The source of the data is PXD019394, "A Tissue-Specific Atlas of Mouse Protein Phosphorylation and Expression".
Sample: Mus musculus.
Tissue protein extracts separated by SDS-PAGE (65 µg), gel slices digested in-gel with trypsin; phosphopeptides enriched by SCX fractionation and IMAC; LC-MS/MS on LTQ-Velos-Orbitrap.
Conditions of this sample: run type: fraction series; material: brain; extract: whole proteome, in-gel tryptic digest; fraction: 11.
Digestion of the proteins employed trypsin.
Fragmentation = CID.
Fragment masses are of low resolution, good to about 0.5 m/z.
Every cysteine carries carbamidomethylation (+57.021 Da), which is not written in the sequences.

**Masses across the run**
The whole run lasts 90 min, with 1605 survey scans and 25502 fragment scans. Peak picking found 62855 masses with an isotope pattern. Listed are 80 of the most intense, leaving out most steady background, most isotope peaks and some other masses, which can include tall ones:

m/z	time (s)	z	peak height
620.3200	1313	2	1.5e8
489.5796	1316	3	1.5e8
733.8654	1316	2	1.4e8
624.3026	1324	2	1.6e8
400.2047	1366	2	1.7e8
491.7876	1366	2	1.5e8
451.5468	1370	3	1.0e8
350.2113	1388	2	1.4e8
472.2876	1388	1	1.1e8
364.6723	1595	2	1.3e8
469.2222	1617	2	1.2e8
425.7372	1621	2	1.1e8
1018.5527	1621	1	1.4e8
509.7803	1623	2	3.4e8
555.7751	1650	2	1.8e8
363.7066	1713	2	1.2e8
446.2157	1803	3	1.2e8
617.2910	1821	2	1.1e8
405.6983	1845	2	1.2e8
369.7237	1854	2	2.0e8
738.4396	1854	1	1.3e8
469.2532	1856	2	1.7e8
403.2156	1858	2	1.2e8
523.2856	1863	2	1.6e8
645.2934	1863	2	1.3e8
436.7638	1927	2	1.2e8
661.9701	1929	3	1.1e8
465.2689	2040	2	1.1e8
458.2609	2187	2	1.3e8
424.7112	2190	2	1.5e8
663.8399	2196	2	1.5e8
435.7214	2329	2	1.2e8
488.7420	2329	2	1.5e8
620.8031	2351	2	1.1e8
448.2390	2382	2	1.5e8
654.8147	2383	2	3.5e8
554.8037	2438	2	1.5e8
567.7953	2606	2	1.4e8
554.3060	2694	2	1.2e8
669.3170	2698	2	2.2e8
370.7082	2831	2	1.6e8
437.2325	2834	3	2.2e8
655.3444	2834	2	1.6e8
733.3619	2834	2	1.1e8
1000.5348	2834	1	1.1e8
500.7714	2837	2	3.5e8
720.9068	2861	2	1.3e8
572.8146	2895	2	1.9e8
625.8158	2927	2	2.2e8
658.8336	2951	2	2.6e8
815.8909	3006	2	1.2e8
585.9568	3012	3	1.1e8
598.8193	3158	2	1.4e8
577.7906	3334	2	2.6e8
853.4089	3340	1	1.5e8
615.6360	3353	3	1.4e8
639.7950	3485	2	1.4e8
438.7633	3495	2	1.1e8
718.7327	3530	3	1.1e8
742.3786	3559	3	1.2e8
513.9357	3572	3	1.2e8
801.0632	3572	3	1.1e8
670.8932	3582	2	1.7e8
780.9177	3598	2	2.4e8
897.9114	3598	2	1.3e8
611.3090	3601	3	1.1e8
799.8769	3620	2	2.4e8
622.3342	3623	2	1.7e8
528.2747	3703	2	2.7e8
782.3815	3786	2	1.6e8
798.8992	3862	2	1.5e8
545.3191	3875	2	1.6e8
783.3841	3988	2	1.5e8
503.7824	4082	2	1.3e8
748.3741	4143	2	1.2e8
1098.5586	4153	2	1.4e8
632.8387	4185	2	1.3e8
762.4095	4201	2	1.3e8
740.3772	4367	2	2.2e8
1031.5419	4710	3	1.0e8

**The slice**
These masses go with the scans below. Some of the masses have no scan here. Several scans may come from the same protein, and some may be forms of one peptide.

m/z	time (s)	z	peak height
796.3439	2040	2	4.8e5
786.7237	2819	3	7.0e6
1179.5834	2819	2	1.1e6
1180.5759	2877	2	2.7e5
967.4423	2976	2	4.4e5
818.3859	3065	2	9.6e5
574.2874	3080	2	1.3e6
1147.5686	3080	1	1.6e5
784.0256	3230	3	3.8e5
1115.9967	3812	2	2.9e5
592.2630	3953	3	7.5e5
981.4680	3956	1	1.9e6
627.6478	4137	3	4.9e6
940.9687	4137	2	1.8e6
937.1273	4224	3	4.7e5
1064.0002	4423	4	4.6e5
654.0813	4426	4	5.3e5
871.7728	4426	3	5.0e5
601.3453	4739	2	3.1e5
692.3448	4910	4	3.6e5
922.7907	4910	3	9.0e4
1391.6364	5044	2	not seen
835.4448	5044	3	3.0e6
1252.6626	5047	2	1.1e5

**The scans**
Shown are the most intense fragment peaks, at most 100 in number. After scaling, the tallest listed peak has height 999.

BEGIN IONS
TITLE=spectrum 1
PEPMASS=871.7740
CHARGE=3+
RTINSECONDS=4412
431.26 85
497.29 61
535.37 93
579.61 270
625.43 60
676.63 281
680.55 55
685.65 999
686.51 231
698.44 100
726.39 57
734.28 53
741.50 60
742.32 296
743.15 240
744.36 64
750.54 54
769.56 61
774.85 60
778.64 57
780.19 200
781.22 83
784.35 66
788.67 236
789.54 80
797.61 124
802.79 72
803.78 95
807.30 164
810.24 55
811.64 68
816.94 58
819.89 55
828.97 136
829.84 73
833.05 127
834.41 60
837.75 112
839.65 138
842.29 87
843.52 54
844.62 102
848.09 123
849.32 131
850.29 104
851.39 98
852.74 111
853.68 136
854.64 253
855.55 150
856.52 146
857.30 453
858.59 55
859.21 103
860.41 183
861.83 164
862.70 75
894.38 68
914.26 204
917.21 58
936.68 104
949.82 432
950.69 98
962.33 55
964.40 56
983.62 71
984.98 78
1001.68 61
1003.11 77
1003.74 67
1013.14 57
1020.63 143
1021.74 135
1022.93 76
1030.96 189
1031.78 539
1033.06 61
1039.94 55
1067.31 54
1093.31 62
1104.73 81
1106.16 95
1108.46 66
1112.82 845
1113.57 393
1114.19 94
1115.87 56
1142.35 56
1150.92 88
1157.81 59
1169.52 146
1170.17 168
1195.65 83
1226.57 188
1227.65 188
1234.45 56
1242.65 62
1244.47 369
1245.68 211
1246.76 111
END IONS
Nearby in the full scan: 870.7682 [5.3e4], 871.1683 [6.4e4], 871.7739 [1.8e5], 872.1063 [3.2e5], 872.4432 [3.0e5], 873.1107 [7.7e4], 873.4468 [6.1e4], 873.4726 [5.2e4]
Peak identities:
431.26: y4+
1020.63: y9+
685.65: y12++
807.30: y14++
914.26: y16++
949.82: y17++
1030.96: y18++
1112.82: y19++
1242.65: y21++
828.97: y21+++
1244.47: b10+
797.61: b13++
1226.57: b10-H2O+
1227.65: b10-NH3+
First choice: EFIYYADVKDPDHFPFVVLGNK, probability 99%
Protein: Ras-related protein Rab-9B (Rab9b, Q8BHH2)

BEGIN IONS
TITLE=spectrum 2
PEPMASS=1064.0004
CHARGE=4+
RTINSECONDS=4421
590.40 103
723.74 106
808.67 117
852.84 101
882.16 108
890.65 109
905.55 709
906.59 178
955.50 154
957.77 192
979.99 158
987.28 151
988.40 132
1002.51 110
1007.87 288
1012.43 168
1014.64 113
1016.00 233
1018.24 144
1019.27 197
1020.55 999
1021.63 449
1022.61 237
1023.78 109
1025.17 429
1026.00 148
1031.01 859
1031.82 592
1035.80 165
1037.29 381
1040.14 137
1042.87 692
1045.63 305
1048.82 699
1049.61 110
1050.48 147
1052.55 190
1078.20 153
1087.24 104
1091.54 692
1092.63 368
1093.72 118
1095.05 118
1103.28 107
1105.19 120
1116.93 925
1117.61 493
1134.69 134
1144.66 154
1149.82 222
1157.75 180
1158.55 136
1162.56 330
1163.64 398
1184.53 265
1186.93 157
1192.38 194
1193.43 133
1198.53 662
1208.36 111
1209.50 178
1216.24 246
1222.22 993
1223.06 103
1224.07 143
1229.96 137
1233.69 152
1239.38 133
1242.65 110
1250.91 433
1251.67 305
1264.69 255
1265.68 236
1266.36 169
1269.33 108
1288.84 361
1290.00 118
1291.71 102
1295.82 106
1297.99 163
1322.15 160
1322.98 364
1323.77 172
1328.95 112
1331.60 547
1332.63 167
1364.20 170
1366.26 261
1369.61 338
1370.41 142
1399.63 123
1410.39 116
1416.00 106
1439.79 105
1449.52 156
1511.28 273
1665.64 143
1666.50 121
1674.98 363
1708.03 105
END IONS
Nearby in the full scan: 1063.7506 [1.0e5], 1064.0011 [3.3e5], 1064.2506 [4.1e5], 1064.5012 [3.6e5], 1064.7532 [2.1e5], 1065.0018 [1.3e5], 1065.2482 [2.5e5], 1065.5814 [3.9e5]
Peak identities:
590.40: y5+
905.55: y8+
1020.55: y9+
1091.54: y10+
1162.56: y11+
1233.69: y12+
1157.75: b21++
1208.36: b22++
1264.69: b23++
1322.15: b24++
1031.01: b29+++
1116.93: b32+++
1250.91: b36+++
1369.61: b39+++
1331.60: b38+++ or y13-NH3+
906.59: y8+ isotope
1021.63: y9+ isotope
1092.63: y10+ isotope
First choice: GGELPLRPDFFGPSQEHSAYQTIDSSSDAAADPFASLENK at M+1, probability 85%
Protein: Type-1 angiotensin II receptor-associated protein (Agtrap, Q9WVK0)

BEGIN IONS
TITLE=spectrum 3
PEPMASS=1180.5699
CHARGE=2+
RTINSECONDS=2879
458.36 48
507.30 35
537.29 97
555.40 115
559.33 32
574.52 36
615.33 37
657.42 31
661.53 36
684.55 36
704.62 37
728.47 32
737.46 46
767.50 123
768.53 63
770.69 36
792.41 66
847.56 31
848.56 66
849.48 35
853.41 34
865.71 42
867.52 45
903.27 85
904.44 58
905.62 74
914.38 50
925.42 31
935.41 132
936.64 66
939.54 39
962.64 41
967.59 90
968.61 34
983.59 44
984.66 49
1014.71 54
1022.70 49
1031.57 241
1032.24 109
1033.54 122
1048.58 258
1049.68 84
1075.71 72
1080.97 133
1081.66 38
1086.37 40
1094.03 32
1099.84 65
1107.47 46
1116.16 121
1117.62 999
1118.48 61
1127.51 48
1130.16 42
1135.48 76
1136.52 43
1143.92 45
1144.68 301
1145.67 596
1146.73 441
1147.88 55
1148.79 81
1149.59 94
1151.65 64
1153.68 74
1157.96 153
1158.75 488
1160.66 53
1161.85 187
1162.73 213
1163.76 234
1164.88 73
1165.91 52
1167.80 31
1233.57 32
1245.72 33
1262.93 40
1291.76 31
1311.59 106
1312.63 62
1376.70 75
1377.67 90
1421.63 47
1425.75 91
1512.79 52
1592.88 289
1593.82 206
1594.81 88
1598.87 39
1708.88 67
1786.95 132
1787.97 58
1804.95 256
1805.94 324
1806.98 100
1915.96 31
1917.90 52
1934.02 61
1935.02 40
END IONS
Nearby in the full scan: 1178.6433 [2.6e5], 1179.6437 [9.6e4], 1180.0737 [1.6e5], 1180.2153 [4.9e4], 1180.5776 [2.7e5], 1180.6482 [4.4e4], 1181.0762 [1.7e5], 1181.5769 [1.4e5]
Peak identities:
848.56: y9+
935.41: y10+
1048.58: y11+
1163.76: y12+
1377.67: y14+
1593.82: y16+
1708.88: y17+
1805.94: y18+
1032.24: y20++
1130.16: y22++
555.40: b5+
767.50: b7+
983.59: b9+
1312.63: b12+
1425.75: b13+
1512.79: b14+
1031.57: y11-NH3+
1145.67: y12-H2O+
1245.72: y13-NH3+
1917.90: y19-NH3+
537.29: b5-H2O+
768.53: b7+ isotope
849.48: y9+ isotope
1049.68: y11+ isotope
1146.73: y12-H2O+ isotope
1164.88: y12+ isotope
1594.81: y16+ isotope
1806.98: y18+ isotope
First choice: TPVKEPN[Deamidated]SEN[Deamidated]VDISSGGGVTGWK, probability 95%
Protein: Ras-related protein Rab-10 (Rab10, P61027)

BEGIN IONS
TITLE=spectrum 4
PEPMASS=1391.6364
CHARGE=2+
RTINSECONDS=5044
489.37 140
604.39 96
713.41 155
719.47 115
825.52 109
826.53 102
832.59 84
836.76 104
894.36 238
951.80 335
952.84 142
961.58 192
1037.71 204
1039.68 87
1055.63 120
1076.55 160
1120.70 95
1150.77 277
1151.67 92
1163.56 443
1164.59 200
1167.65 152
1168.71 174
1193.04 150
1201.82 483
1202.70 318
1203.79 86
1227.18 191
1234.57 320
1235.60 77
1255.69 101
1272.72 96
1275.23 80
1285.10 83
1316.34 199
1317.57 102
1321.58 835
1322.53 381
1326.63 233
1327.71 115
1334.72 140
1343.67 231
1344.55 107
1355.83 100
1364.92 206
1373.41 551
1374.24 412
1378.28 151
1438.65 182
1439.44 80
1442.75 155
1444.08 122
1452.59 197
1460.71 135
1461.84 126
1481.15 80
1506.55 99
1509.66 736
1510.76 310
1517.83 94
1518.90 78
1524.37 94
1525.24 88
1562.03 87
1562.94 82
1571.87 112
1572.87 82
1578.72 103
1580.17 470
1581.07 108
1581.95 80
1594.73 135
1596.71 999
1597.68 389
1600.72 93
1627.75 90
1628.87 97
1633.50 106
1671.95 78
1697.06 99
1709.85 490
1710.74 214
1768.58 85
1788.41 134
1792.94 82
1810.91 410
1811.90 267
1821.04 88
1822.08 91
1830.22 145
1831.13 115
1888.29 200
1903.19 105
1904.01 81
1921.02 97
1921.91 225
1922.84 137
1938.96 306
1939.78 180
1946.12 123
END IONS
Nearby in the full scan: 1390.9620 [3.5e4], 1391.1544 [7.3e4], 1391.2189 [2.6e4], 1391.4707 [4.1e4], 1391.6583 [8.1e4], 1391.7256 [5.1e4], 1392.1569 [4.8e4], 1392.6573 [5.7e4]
Peak identities:
489.37: y4+
604.39: y5+
719.47: y6+
832.59: y7+
961.58: y8+
1076.55: y9+
1163.56: y10+
1234.57: y11+
1321.58: y12+
1452.59: y13+
1509.66: y14+
1596.71: y15+
1709.85: y16+
1810.91: y17+
1938.96: y18+
1227.18: y22++
1272.72: b11+
1460.71: b13+
1578.72: y15-H2O+
713.41: b6-NH3+
825.52: b7-H2O+
1055.63: b9-NH3+
1167.65: b10-H2O+
1168.71: b10-NH3+
1255.69: b11-NH3+
1442.75: b13-H2O+
1600.72: b15-H2O+
1921.91: y18-NH3+ or a18+
1164.59: y10+ isotope
1235.60: y11+ isotope
1322.53: y12+ isotope
1461.84: b13+ isotope
1510.76: y14+ isotope
1597.68: y15+ isotope
1710.74: y16+ isotope
1811.90: y17+ isotope
1939.78: y18+ isotope
First choice: QTVSQWLQTLSGMSASDELDDSQVR at M+1, probability 90%
Protein: Vacuolar protein sorting-associated protein 28 homolog (Vps28, Q9D1C8)

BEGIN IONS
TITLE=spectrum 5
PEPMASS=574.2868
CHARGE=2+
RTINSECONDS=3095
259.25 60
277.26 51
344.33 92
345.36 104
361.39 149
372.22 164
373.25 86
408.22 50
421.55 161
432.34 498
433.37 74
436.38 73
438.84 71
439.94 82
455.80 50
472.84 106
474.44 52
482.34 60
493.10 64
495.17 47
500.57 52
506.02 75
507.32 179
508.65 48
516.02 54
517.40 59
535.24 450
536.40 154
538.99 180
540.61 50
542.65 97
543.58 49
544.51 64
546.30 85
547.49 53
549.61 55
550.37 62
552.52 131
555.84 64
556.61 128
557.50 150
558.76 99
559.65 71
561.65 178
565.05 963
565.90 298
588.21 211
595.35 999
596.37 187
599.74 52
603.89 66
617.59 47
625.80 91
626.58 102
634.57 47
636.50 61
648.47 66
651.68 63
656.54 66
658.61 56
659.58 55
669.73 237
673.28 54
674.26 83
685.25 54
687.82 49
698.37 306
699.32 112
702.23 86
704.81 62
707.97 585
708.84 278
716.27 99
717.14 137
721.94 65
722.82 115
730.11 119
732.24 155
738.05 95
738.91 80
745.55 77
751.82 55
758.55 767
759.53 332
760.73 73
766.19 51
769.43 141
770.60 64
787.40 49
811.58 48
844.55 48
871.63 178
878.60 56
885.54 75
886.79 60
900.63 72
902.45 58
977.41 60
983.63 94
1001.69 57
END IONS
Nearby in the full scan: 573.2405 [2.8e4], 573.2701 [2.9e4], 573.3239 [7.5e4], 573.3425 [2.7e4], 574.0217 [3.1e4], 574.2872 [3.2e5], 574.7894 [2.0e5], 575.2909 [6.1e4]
Peak identities:
361.39: y3+
432.34: y4+
595.35: y5+
758.55: y6+
871.63: y7+
277.26: b2+
902.45: b7+
344.33: y3-NH3+
259.25: b2-H2O+
698.37: b5-H2O+
769.43: b6-H2O+
983.63: b8-H2O+
565.05: prec-H2O++
433.37: y4+ isotope
596.37: y5+ isotope
699.32: b5-H2O+ isotope
759.53: y6+ isotope
770.60: b6-H2O+ isotope
First choice: EFIYYADVK, probability 99%
Protein: Ras-related protein Rab-9B (Rab9b, Q8BHH2) (or a close relative)

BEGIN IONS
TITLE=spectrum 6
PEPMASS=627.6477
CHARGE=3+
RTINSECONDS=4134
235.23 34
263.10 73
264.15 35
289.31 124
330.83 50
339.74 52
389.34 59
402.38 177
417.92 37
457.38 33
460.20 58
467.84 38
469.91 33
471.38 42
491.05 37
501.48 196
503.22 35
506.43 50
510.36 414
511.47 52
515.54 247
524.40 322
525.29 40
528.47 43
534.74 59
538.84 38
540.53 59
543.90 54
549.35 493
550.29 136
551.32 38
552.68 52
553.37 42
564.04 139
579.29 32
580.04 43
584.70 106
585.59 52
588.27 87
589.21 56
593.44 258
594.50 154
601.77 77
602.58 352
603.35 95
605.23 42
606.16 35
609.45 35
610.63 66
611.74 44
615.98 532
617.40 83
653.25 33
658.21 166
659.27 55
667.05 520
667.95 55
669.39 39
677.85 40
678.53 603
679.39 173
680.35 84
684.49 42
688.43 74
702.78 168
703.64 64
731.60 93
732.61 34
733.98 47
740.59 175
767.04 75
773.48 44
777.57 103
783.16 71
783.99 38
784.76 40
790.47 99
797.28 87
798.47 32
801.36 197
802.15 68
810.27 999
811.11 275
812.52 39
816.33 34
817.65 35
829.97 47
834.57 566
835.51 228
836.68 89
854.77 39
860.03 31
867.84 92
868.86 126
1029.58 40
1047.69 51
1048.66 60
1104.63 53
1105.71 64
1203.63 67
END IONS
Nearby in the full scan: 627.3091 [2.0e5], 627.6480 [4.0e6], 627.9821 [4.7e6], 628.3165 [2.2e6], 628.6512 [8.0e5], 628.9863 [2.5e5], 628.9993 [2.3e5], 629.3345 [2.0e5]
Peak identities:
289.31: y2+
402.38: y3+
678.53: y5+
777.57: y6+
834.57: y7+
1048.66: y9+
702.78: y12++
810.27: y14++
867.84: y15++
467.84: b8++
1047.69: b9+
524.40: b9++
1104.63: b10+
1203.63: b11+
602.58: b11++
740.59: b13++
797.28: b14++
1029.58: b9-H2O+
515.54: b9-H2O++
731.60: b13-H2O++
235.23: a2+
549.35: b5+ or y4+
593.44: y10++ or b11-H2O++
658.21: y11-H2O++ or b12-H2O++
667.05: b12++ or y11++
835.51: y7+ isotope
First choice: FDSQAFHTIGVEFLNR, probability 99%
Protein: Ras-related protein Rab-9B (Rab9b, Q8BHH2)

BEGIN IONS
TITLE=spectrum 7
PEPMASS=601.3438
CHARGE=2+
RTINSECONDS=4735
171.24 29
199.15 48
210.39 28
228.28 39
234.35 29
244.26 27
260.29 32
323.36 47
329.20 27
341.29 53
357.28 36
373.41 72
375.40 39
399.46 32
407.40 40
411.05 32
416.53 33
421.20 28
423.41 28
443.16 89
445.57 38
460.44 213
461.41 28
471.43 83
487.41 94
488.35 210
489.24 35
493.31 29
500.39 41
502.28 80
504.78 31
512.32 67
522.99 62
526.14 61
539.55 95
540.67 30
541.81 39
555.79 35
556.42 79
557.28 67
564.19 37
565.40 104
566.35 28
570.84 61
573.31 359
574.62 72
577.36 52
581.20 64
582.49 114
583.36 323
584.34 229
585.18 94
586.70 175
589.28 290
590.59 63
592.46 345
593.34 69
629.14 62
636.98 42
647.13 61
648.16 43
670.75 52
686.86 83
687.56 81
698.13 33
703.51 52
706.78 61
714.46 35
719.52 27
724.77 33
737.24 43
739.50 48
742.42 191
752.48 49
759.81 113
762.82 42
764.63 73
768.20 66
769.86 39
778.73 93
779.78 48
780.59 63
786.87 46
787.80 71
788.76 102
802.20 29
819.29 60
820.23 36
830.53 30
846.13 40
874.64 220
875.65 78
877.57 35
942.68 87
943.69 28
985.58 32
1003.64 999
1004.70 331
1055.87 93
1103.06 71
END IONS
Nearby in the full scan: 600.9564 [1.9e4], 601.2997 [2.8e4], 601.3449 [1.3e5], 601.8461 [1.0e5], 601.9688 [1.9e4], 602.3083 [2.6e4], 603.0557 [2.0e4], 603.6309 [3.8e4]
Peak identities:
260.29: y2+
373.41: y3+
460.44: y4+
573.31: y5+
759.81: y6+
874.64: y7+
1003.64: y8+
502.28: y8++
199.15: b2+
443.16: b4+
742.42: b6+
942.68: b8+
1055.87: b9+
171.24: a2+
592.46: prec-H2O++
461.41: y4+ isotope
875.65: y7+ isotope
943.69: b8+ isotope
1004.70: y8+ isotope
First choice: VVEDWLSLLK, probability 99%
Protein: Protein tyrosine phosphatase type IVA 3 (Ptp4a3, Q9D658)

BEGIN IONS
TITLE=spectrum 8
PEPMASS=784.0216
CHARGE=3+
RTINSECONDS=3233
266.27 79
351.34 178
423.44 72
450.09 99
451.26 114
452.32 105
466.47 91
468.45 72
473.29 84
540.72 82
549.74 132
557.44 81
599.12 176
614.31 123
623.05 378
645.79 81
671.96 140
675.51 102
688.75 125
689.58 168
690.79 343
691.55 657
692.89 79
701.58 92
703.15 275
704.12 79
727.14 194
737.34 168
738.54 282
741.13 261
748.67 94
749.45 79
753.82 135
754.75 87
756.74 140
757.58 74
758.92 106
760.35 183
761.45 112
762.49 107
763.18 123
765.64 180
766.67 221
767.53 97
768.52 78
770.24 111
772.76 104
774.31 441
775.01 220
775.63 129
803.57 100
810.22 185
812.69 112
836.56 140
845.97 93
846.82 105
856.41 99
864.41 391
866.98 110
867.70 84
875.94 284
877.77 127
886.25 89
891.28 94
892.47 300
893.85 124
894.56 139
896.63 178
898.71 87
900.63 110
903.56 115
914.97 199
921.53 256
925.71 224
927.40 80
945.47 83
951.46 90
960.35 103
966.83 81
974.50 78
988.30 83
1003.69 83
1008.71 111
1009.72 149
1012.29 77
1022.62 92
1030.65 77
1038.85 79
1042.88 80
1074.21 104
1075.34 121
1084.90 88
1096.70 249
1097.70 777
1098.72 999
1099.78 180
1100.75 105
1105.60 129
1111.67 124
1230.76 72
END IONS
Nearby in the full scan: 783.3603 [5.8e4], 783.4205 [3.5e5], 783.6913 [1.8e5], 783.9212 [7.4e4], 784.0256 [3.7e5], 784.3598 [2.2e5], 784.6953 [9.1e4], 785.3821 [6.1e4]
Peak identities:
623.05: y13++
914.97: y19++
945.47: b9+
1105.60: b10+
856.41: b8-H2O+
774.31: y16++ or b15++
First choice: FLCTPLAAACPSGAEQ[Deamidated]GDAAGER, probability 60%
Protein: Neuronal pentraxin receptor (Nptxr, Q99J85), if the peptide is right

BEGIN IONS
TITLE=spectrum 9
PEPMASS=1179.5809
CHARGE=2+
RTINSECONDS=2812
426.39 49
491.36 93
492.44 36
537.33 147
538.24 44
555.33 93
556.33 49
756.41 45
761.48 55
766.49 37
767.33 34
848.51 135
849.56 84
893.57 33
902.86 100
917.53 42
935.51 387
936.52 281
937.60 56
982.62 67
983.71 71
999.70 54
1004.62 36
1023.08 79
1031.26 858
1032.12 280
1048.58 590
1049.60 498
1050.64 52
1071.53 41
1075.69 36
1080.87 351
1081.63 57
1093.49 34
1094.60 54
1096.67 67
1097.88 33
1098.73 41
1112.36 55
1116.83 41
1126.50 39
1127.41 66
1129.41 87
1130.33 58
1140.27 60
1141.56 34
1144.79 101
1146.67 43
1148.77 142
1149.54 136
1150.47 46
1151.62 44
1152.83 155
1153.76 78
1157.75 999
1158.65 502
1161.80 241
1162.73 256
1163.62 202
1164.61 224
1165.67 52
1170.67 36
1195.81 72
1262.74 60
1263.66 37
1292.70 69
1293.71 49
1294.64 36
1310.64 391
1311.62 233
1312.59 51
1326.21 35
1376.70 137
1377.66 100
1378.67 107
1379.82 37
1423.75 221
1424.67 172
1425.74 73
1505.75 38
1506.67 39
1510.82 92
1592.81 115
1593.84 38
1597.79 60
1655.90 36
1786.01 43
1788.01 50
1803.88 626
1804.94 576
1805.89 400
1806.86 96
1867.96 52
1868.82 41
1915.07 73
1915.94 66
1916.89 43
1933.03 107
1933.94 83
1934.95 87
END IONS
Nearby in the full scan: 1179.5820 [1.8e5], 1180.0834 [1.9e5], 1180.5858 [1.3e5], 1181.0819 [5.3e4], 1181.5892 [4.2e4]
Against scan 3, this peptide measures about 1.98 Da lighter. Recurring here: scan 3's b5+, y9+, y10+, y11+ and y12+.
Peak identities:
491.36: y4+
761.48: y8+
848.51: y9+
935.51: y10+
1048.58: y11+
1163.62: y12+
1262.74: y13+
1376.70: y14+
1505.75: y15+
1592.81: y16+
1803.88: y18+
902.86: y18++
1933.03: y19+
1031.26: y20++
1080.87: y21++
1129.41: y22++
426.39: b4+
555.33: b5+
766.49: b7+
982.62: b9+
1096.67: b10+
1310.64: b12+
1423.75: b13+
1510.82: b14+
1597.79: b15+
1867.96: b19+
917.53: y10-H2O+
1146.67: y12-NH3+
537.33: b5-H2O+
1292.70: b12-H2O+
1170.67: prec-H2O++
492.44: y4+ isotope
849.56: y9+ isotope
936.52: y10+ isotope
1049.60: y11+ isotope
1263.66: y13+ isotope
1311.62: b12+ isotope
1377.66: y14+ isotope
1424.67: b13+ isotope
1506.67: y15+ isotope
1593.84: y16+ isotope
1804.94: y18+ isotope
1868.82: b19+ isotope
1933.94: y19+ isotope
First choice: TPVKEPNSENVDISSGGGVTGWK, probability 99%
Protein: Ras-related protein Rab-10 (Rab10, P61027)

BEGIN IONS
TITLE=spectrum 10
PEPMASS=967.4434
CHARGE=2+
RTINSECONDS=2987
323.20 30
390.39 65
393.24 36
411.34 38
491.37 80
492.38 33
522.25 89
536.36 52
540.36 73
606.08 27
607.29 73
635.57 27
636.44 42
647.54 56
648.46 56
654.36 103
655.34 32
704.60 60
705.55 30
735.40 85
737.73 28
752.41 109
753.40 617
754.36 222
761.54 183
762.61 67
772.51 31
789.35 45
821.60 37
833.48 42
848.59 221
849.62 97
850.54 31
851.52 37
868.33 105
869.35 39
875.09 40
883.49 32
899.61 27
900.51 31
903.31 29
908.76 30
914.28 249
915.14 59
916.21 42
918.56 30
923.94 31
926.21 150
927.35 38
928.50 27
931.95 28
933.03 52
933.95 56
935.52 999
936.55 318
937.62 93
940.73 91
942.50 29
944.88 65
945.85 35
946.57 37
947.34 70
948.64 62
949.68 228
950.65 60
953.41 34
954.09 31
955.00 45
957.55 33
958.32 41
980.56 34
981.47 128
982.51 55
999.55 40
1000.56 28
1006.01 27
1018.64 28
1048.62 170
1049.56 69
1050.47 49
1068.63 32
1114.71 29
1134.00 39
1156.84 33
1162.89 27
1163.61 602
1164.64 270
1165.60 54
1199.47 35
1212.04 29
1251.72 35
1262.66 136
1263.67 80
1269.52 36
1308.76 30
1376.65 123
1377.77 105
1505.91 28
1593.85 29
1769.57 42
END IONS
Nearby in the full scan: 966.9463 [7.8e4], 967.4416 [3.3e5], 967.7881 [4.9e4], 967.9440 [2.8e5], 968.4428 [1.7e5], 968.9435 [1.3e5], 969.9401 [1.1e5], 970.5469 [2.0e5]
Against scan 3, the neutral mass is about 426.25 Da lighter. Shared peaks include that scan's y9+, y10+, y11+ and y12+. Moved by the same mass: scan 3's b13+ to 999.55 (b9+ here).
Peak identities:
390.39: y3+
491.37: y4+
647.54: y6+
761.54: y8+
848.59: y9+
935.52: y10+
1048.62: y11+
1163.61: y12+
1262.66: y13+
1376.65: y14+
1505.91: y15+
999.55: b9+
918.56: y10-NH3+
411.34: b4-H2O+
540.36: b5-H2O+
654.36: b6-H2O+
868.33: b8-H2O+
981.47: b9-H2O+
1269.52: b13-H2O+
753.40: b7-H2O+ or y15++
492.38: y4+ isotope
762.61: y8+ isotope
849.62: y9+ isotope
936.55: y10+ isotope
1000.56: b9+ isotope
1049.56: y11+ isotope
1164.64: y12+ isotope
1263.67: y13+ isotope
1377.77: y14+ isotope
First choice: EPN[Deamidated]SENVDISSGGGVTGWK, probability 70% / EPNSEN[Deamidated]VDISSGGGVTGWK, probability 20%
These differ only in where the modification sits.
Protein: Ras-related protein Rab-10 (Rab10, P61027)

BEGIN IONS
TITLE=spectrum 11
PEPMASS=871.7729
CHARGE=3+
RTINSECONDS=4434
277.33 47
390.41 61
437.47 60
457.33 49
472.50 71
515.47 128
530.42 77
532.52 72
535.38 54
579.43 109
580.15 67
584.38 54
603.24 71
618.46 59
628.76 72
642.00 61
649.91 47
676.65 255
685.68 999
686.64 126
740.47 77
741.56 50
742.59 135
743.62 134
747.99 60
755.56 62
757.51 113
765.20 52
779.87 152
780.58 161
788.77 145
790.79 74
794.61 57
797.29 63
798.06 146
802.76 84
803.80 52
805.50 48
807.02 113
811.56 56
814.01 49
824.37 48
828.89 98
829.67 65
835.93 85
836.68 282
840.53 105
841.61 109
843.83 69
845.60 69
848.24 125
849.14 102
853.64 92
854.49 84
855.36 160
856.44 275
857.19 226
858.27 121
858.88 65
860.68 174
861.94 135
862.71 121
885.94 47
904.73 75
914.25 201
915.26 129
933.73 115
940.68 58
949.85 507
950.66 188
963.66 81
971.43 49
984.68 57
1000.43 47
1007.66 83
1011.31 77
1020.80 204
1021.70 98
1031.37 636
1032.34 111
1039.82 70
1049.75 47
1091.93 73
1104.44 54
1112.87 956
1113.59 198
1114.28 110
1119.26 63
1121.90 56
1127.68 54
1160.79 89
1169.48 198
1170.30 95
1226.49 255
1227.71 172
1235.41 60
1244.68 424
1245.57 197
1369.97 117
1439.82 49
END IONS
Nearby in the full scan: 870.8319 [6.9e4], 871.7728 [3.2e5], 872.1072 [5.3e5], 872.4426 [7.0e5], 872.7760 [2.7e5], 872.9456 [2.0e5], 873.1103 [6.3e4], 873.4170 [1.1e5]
Same precursor as scan 1 and at about the same time. Shared peaks include scan 1's y9+, y12++, y14++, y16++, y17++, y18++, y19++ and y21+++.
Peak identities:
530.42: y5+
1020.80: y9+
579.43: y10++
685.68: y12++
807.02: y14++
914.25: y16++
949.85: y17++
1031.37: y18++
1112.87: y19++
1169.48: y20++
779.87: y20+++
828.89: y21+++
1244.68: b10+
797.29: b13++
1226.49: b10-H2O+
861.94: b14-H2O++
856.44: y15++ or y8-NH3+
1021.70: y9+ isotope
1245.57: b10+ isotope
First choice: EFIYYADVKDPDHFPFVVLGNK, probability 99%
Protein: Ras-related protein Rab-9B (Rab9b, Q8BHH2)

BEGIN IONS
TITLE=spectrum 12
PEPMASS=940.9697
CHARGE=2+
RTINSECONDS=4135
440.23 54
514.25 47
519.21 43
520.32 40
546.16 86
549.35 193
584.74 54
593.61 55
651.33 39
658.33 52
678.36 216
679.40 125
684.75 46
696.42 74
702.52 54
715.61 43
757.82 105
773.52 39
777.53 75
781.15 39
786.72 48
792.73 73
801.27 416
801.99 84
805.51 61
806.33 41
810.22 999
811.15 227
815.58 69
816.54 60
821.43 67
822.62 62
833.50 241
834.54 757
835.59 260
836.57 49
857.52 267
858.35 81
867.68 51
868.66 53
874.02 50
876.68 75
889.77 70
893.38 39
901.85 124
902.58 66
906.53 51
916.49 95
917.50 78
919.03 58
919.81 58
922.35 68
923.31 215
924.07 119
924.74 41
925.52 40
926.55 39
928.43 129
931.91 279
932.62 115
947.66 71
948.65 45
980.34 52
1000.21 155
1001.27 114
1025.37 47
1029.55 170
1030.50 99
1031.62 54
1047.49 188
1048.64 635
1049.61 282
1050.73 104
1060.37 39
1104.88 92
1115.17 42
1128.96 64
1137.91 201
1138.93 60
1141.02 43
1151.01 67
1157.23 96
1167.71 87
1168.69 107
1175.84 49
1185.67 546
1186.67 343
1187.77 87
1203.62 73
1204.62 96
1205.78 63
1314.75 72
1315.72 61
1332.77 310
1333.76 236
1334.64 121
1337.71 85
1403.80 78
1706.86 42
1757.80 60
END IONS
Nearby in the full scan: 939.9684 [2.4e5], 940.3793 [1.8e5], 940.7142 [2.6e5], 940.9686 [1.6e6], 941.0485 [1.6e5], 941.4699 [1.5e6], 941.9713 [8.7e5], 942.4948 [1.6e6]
Same neutral mass as scan 6, at another charge and at about the same time. The peaks in common include that scan's b9+, b11+, y6+, y7+, y9+, y12++, y14++ and y15++.
Peak identities:
777.53: y6+
834.54: y7+
947.66: y8+
1048.64: y9+
1185.67: y10+
1332.77: y11+
1403.80: y12+
702.52: y12++
810.22: y14++
867.68: y15++
696.42: b6+
833.50: b7+
1047.49: b9+
1203.62: b11+
1706.86: b15+
1167.71: y10-H2O+
1168.69: y10-NH3+
801.27: y14-H2O++
916.49: b8-H2O+
1029.55: b9-H2O+
805.51: a7+
549.35: y4+ or b5+
678.36: b6-H2O+ or y5+
931.91: prec-H2O++
835.59: y7+ isotope
948.65: y8+ isotope
1049.61: y9+ isotope
1186.67: y10+ isotope
1333.76: y11+ isotope
First choice: FDSQAFHTIGVEFLNR, probability 99%
Protein: Ras-related protein Rab-9B (Rab9b, Q8BHH2)

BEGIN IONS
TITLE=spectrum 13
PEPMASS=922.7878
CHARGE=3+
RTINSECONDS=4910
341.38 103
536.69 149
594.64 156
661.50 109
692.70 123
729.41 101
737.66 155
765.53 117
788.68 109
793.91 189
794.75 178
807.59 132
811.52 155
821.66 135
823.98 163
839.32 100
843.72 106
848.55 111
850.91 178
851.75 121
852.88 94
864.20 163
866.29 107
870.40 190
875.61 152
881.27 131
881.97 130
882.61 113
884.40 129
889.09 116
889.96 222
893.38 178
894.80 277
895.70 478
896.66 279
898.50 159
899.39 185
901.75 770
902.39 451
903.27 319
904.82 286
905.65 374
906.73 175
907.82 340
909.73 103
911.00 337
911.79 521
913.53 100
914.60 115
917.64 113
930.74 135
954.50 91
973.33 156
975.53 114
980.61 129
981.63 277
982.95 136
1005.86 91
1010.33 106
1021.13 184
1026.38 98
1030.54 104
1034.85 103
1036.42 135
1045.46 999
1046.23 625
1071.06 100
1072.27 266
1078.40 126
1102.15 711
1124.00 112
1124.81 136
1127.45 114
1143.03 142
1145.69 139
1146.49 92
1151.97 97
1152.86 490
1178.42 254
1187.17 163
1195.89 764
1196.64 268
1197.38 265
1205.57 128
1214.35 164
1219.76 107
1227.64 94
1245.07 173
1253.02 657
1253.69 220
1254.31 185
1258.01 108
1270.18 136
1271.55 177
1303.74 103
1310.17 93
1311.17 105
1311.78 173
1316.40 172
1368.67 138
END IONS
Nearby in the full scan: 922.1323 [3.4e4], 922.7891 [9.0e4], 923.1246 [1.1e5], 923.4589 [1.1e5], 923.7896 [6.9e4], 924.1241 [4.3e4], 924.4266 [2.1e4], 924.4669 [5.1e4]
Peak identities:
341.38: y3+
765.53: y6+
902.39: y7+
737.66: y13++
793.91: y14++
980.61: y17++
1045.46: y18++
1195.89: y21++
1253.02: y22++
1310.17: y23++
954.50: b8+
903.27: y7+ isotope
First choice: M[Oxidation]DNSTIEFLLLQASDGIHHWTPPK, probability 99%
Protein: Bis(5'-nucleosyl)-tetraphosphatase [asymmetrical] (Nudt2, P56380)

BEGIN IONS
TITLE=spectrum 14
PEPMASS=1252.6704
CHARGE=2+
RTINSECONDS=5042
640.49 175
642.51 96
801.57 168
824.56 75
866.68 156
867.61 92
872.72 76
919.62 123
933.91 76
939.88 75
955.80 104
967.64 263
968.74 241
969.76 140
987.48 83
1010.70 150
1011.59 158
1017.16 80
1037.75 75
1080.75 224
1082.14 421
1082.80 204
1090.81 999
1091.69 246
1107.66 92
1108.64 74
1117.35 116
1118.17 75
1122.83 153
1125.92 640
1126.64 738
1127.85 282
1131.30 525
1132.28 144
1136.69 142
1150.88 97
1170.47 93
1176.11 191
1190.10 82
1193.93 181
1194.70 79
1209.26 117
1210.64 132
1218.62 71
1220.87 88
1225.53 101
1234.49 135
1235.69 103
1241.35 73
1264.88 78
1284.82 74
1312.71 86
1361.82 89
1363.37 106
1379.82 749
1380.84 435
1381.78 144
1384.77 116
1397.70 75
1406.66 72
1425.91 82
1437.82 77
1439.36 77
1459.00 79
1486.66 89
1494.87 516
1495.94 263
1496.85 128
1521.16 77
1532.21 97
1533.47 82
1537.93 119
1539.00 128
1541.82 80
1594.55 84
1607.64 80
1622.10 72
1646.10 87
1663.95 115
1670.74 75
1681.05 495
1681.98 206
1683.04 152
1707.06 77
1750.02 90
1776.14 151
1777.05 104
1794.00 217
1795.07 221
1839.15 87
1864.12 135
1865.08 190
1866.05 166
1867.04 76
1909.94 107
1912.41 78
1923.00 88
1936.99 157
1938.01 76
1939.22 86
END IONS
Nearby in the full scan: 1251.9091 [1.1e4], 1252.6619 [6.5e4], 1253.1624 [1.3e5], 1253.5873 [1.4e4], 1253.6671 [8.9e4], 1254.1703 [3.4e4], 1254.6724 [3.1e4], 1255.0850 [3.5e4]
Peak identities:
642.51: y6+
866.68: y8+
967.64: y9+
1080.75: y10+
1193.93: y11+
1379.82: y13+
1494.87: y14+
1681.05: y15+
1794.00: y16+
1865.08: y17+
1090.81: y20++
640.49: b7+
824.56: b9+
1010.70: b10+
1537.93: b15+
1131.30: b22++
1361.82: y13-H2O+
1663.95: y15-NH3+
1107.66: b11-H2O+
1125.92: y21++ or b11+
1776.14: b17+ or y16-H2O+
867.61: y8+ isotope
1380.84: y13+ isotope
1495.94: y14+ isotope
1539.00: b15+ isotope
1681.98: y15+ isotope
1795.07: y16+ isotope
1866.05: y17+ isotope
First choice: GPVAPAFALWDGELLTHSGLEVPK, probability 90%
Protein: SPRY domain-containing protein 4 (Spryd4, Q91WK1)

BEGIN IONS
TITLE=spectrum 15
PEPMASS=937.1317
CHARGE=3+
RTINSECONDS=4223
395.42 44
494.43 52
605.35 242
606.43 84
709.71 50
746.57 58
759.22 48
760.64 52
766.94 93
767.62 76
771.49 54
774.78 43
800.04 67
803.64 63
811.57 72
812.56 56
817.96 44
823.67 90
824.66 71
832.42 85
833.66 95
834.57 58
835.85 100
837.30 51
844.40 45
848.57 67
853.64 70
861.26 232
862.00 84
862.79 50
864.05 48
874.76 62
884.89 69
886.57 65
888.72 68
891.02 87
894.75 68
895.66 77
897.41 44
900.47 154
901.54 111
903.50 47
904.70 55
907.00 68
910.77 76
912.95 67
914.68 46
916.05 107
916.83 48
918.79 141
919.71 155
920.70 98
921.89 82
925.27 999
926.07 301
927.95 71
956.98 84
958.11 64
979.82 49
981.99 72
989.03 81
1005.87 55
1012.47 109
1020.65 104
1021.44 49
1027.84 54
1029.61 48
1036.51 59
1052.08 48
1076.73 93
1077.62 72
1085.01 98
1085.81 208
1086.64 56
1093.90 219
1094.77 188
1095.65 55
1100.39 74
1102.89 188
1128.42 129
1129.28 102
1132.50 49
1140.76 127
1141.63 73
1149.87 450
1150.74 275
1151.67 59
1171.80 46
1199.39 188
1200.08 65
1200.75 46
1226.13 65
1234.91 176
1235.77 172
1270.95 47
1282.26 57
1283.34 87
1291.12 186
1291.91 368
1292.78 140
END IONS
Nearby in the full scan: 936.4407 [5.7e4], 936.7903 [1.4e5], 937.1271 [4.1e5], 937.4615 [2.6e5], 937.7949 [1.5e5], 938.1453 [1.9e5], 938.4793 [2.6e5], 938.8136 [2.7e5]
Peak identities:
605.35: y6+
833.66: y8+
1128.42: y11+
835.85: y15++
1020.65: y18++
1085.01: y19++
1149.87: y20++
1199.39: y21++
1234.91: y22++
823.67: y22+++
1291.12: y23++
897.41: b8+
1102.89: b19++
891.02: y16-H2O++
766.94: y14++ or y20+++
606.43: y6+ isotope
834.57: y8+ isotope
1129.28: y11+ isotope
First choice: QVLAVEEQLEHCMLGHTIDLNSGSK at M+1, probability 80% / QVLAVEEQLEHCMLGHTIDLN[Deamidated]SGSK, probability 5% / Q[Deamidated]VLAVEEQLEHCMLGHTIDLNSGSK, probability 5%
The extra dalton could be deamidation or an isotope peak.
Protein: Ras-related protein Rab-9B (Rab9b, Q8BHH2)

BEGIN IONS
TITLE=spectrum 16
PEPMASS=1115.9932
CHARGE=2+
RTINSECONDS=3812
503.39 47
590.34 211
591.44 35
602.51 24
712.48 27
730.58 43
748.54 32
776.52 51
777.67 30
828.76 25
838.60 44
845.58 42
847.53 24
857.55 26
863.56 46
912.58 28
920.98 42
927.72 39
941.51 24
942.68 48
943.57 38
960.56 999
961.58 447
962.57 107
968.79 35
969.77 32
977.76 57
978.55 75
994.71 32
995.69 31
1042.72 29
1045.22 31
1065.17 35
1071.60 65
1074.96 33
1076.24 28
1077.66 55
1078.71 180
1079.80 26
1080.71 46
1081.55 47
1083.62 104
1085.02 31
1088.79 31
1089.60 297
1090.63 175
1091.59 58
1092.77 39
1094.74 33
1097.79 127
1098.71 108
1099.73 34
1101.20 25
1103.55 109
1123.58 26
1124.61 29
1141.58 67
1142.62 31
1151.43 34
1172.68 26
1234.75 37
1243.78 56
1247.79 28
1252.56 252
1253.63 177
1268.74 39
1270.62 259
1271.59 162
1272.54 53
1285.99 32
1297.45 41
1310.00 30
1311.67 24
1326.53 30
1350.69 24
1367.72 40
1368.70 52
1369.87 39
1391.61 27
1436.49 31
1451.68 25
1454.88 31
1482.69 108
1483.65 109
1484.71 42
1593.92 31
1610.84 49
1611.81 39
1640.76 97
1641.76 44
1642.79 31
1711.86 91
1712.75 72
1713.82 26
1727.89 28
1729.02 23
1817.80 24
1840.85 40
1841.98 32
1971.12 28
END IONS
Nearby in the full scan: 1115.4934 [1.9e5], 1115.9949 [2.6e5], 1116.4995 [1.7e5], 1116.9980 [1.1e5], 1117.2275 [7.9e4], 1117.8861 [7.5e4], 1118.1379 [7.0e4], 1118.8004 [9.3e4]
Peak identities:
503.39: y4+
590.34: y5+
776.52: y6+
960.56: y8+
1089.60: y9+
1482.69: y12+
1610.84: y13+
1711.86: y14+
748.54: b6+
978.55: b8+
1141.58: b9+
1270.62: b10+
1640.76: b13+
1727.89: b14+
1071.60: y9-H2O+
1234.75: y10-H2O+
1123.58: b9-H2O+
1124.61: b9-NH3+
1252.56: b10-H2O+ or y10+
591.44: y5+ isotope
777.67: y6+ isotope
961.58: y8+ isotope
1090.63: y9+ isotope
1142.62: b9+ isotope
1271.59: b10+ isotope
1483.65: y12+ isotope
1611.81: y13+ isotope
1641.76: b13+ isotope
1712.75: y14+ isotope
1729.02: b14+ isotope
First choice: EFLETQDDYEPSWSLQDK at M+1, probability 90%
Protein: ADP-ribosylation factor GTPase-activating protein 1 (Arfgap1, Q9EPJ9)

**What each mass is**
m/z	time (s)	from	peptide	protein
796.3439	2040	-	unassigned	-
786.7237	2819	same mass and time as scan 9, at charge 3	TPVKEPNSENVDISSGGGVTGWK	Rab10
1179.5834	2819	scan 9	TPVKEPNSENVDISSGGGVTGWK	Rab10
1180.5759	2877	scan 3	TPVKEPN[Deamidated]SEN[Deamidated]VDISSGGGVTGWK	Rab10
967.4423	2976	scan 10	EPN[Deamidated]SENVDISSGGGVTGWK (site uncertain)	Rab10
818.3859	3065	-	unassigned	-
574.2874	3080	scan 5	EFIYYADVK	Rab9b (or a close relative)
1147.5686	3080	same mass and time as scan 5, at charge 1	EFIYYADVK	Rab9b (or a close relative)
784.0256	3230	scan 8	FLCTPLAAACPSGAEQ[Deamidated]GDAAGER (uncertain)	Nptxr, if the peptide is right
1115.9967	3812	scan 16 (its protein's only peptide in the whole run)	EFLETQDDYEPSWSLQDK at M+1	Arfgap1 (rests on one peptide)
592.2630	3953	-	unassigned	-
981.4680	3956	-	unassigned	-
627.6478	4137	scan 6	FDSQAFHTIGVEFLNR	Rab9b
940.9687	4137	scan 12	FDSQAFHTIGVEFLNR	Rab9b
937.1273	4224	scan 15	QVLAVEEQLEHCMLGHTIDLNSGSK at M+1 (uncertain)	Rab9b
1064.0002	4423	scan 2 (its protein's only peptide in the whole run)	GGELPLRPDFFGPSQEHSAYQTIDSSSDAAADPFASLENK at M+1	Agtrap (rests on one peptide)
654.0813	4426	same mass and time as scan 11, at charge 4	EFIYYADVKDPDHFPFVVLGNK	Rab9b
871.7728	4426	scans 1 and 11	EFIYYADVKDPDHFPFVVLGNK	Rab9b
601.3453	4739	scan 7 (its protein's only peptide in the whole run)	VVEDWLSLLK	Ptp4a3 (rests on one peptide)
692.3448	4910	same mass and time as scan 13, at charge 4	M[Oxidation]DNSTIEFLLLQASDGIHHWTPPK	Nudt2
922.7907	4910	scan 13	M[Oxidation]DNSTIEFLLLQASDGIHHWTPPK	Nudt2
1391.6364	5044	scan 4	QTVSQWLQTLSGMSASDELDDSQVR at M+1	Vps28
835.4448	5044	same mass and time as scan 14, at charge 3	GPVAPAFALWDGELLTHSGLEVPK	Spryd4
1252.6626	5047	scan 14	GPVAPAFALWDGELLTHSGLEVPK	Spryd4

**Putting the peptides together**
- Scans 1, 5, 6, 11, 12 and 15: 4 peptides of Ras-related protein Rab-9B (Rab9b, Q8BHH2). These scans cover residues 32-47, 104-125 and 171-195 of its 201 residues. 1 of the peptides could also come from a close relative.
- Scans 3, 9 and 10: 2 peptides of Ras-related protein Rab-10 (Rab10, P61027). These scans cover residues 174-196 of its 200 residues.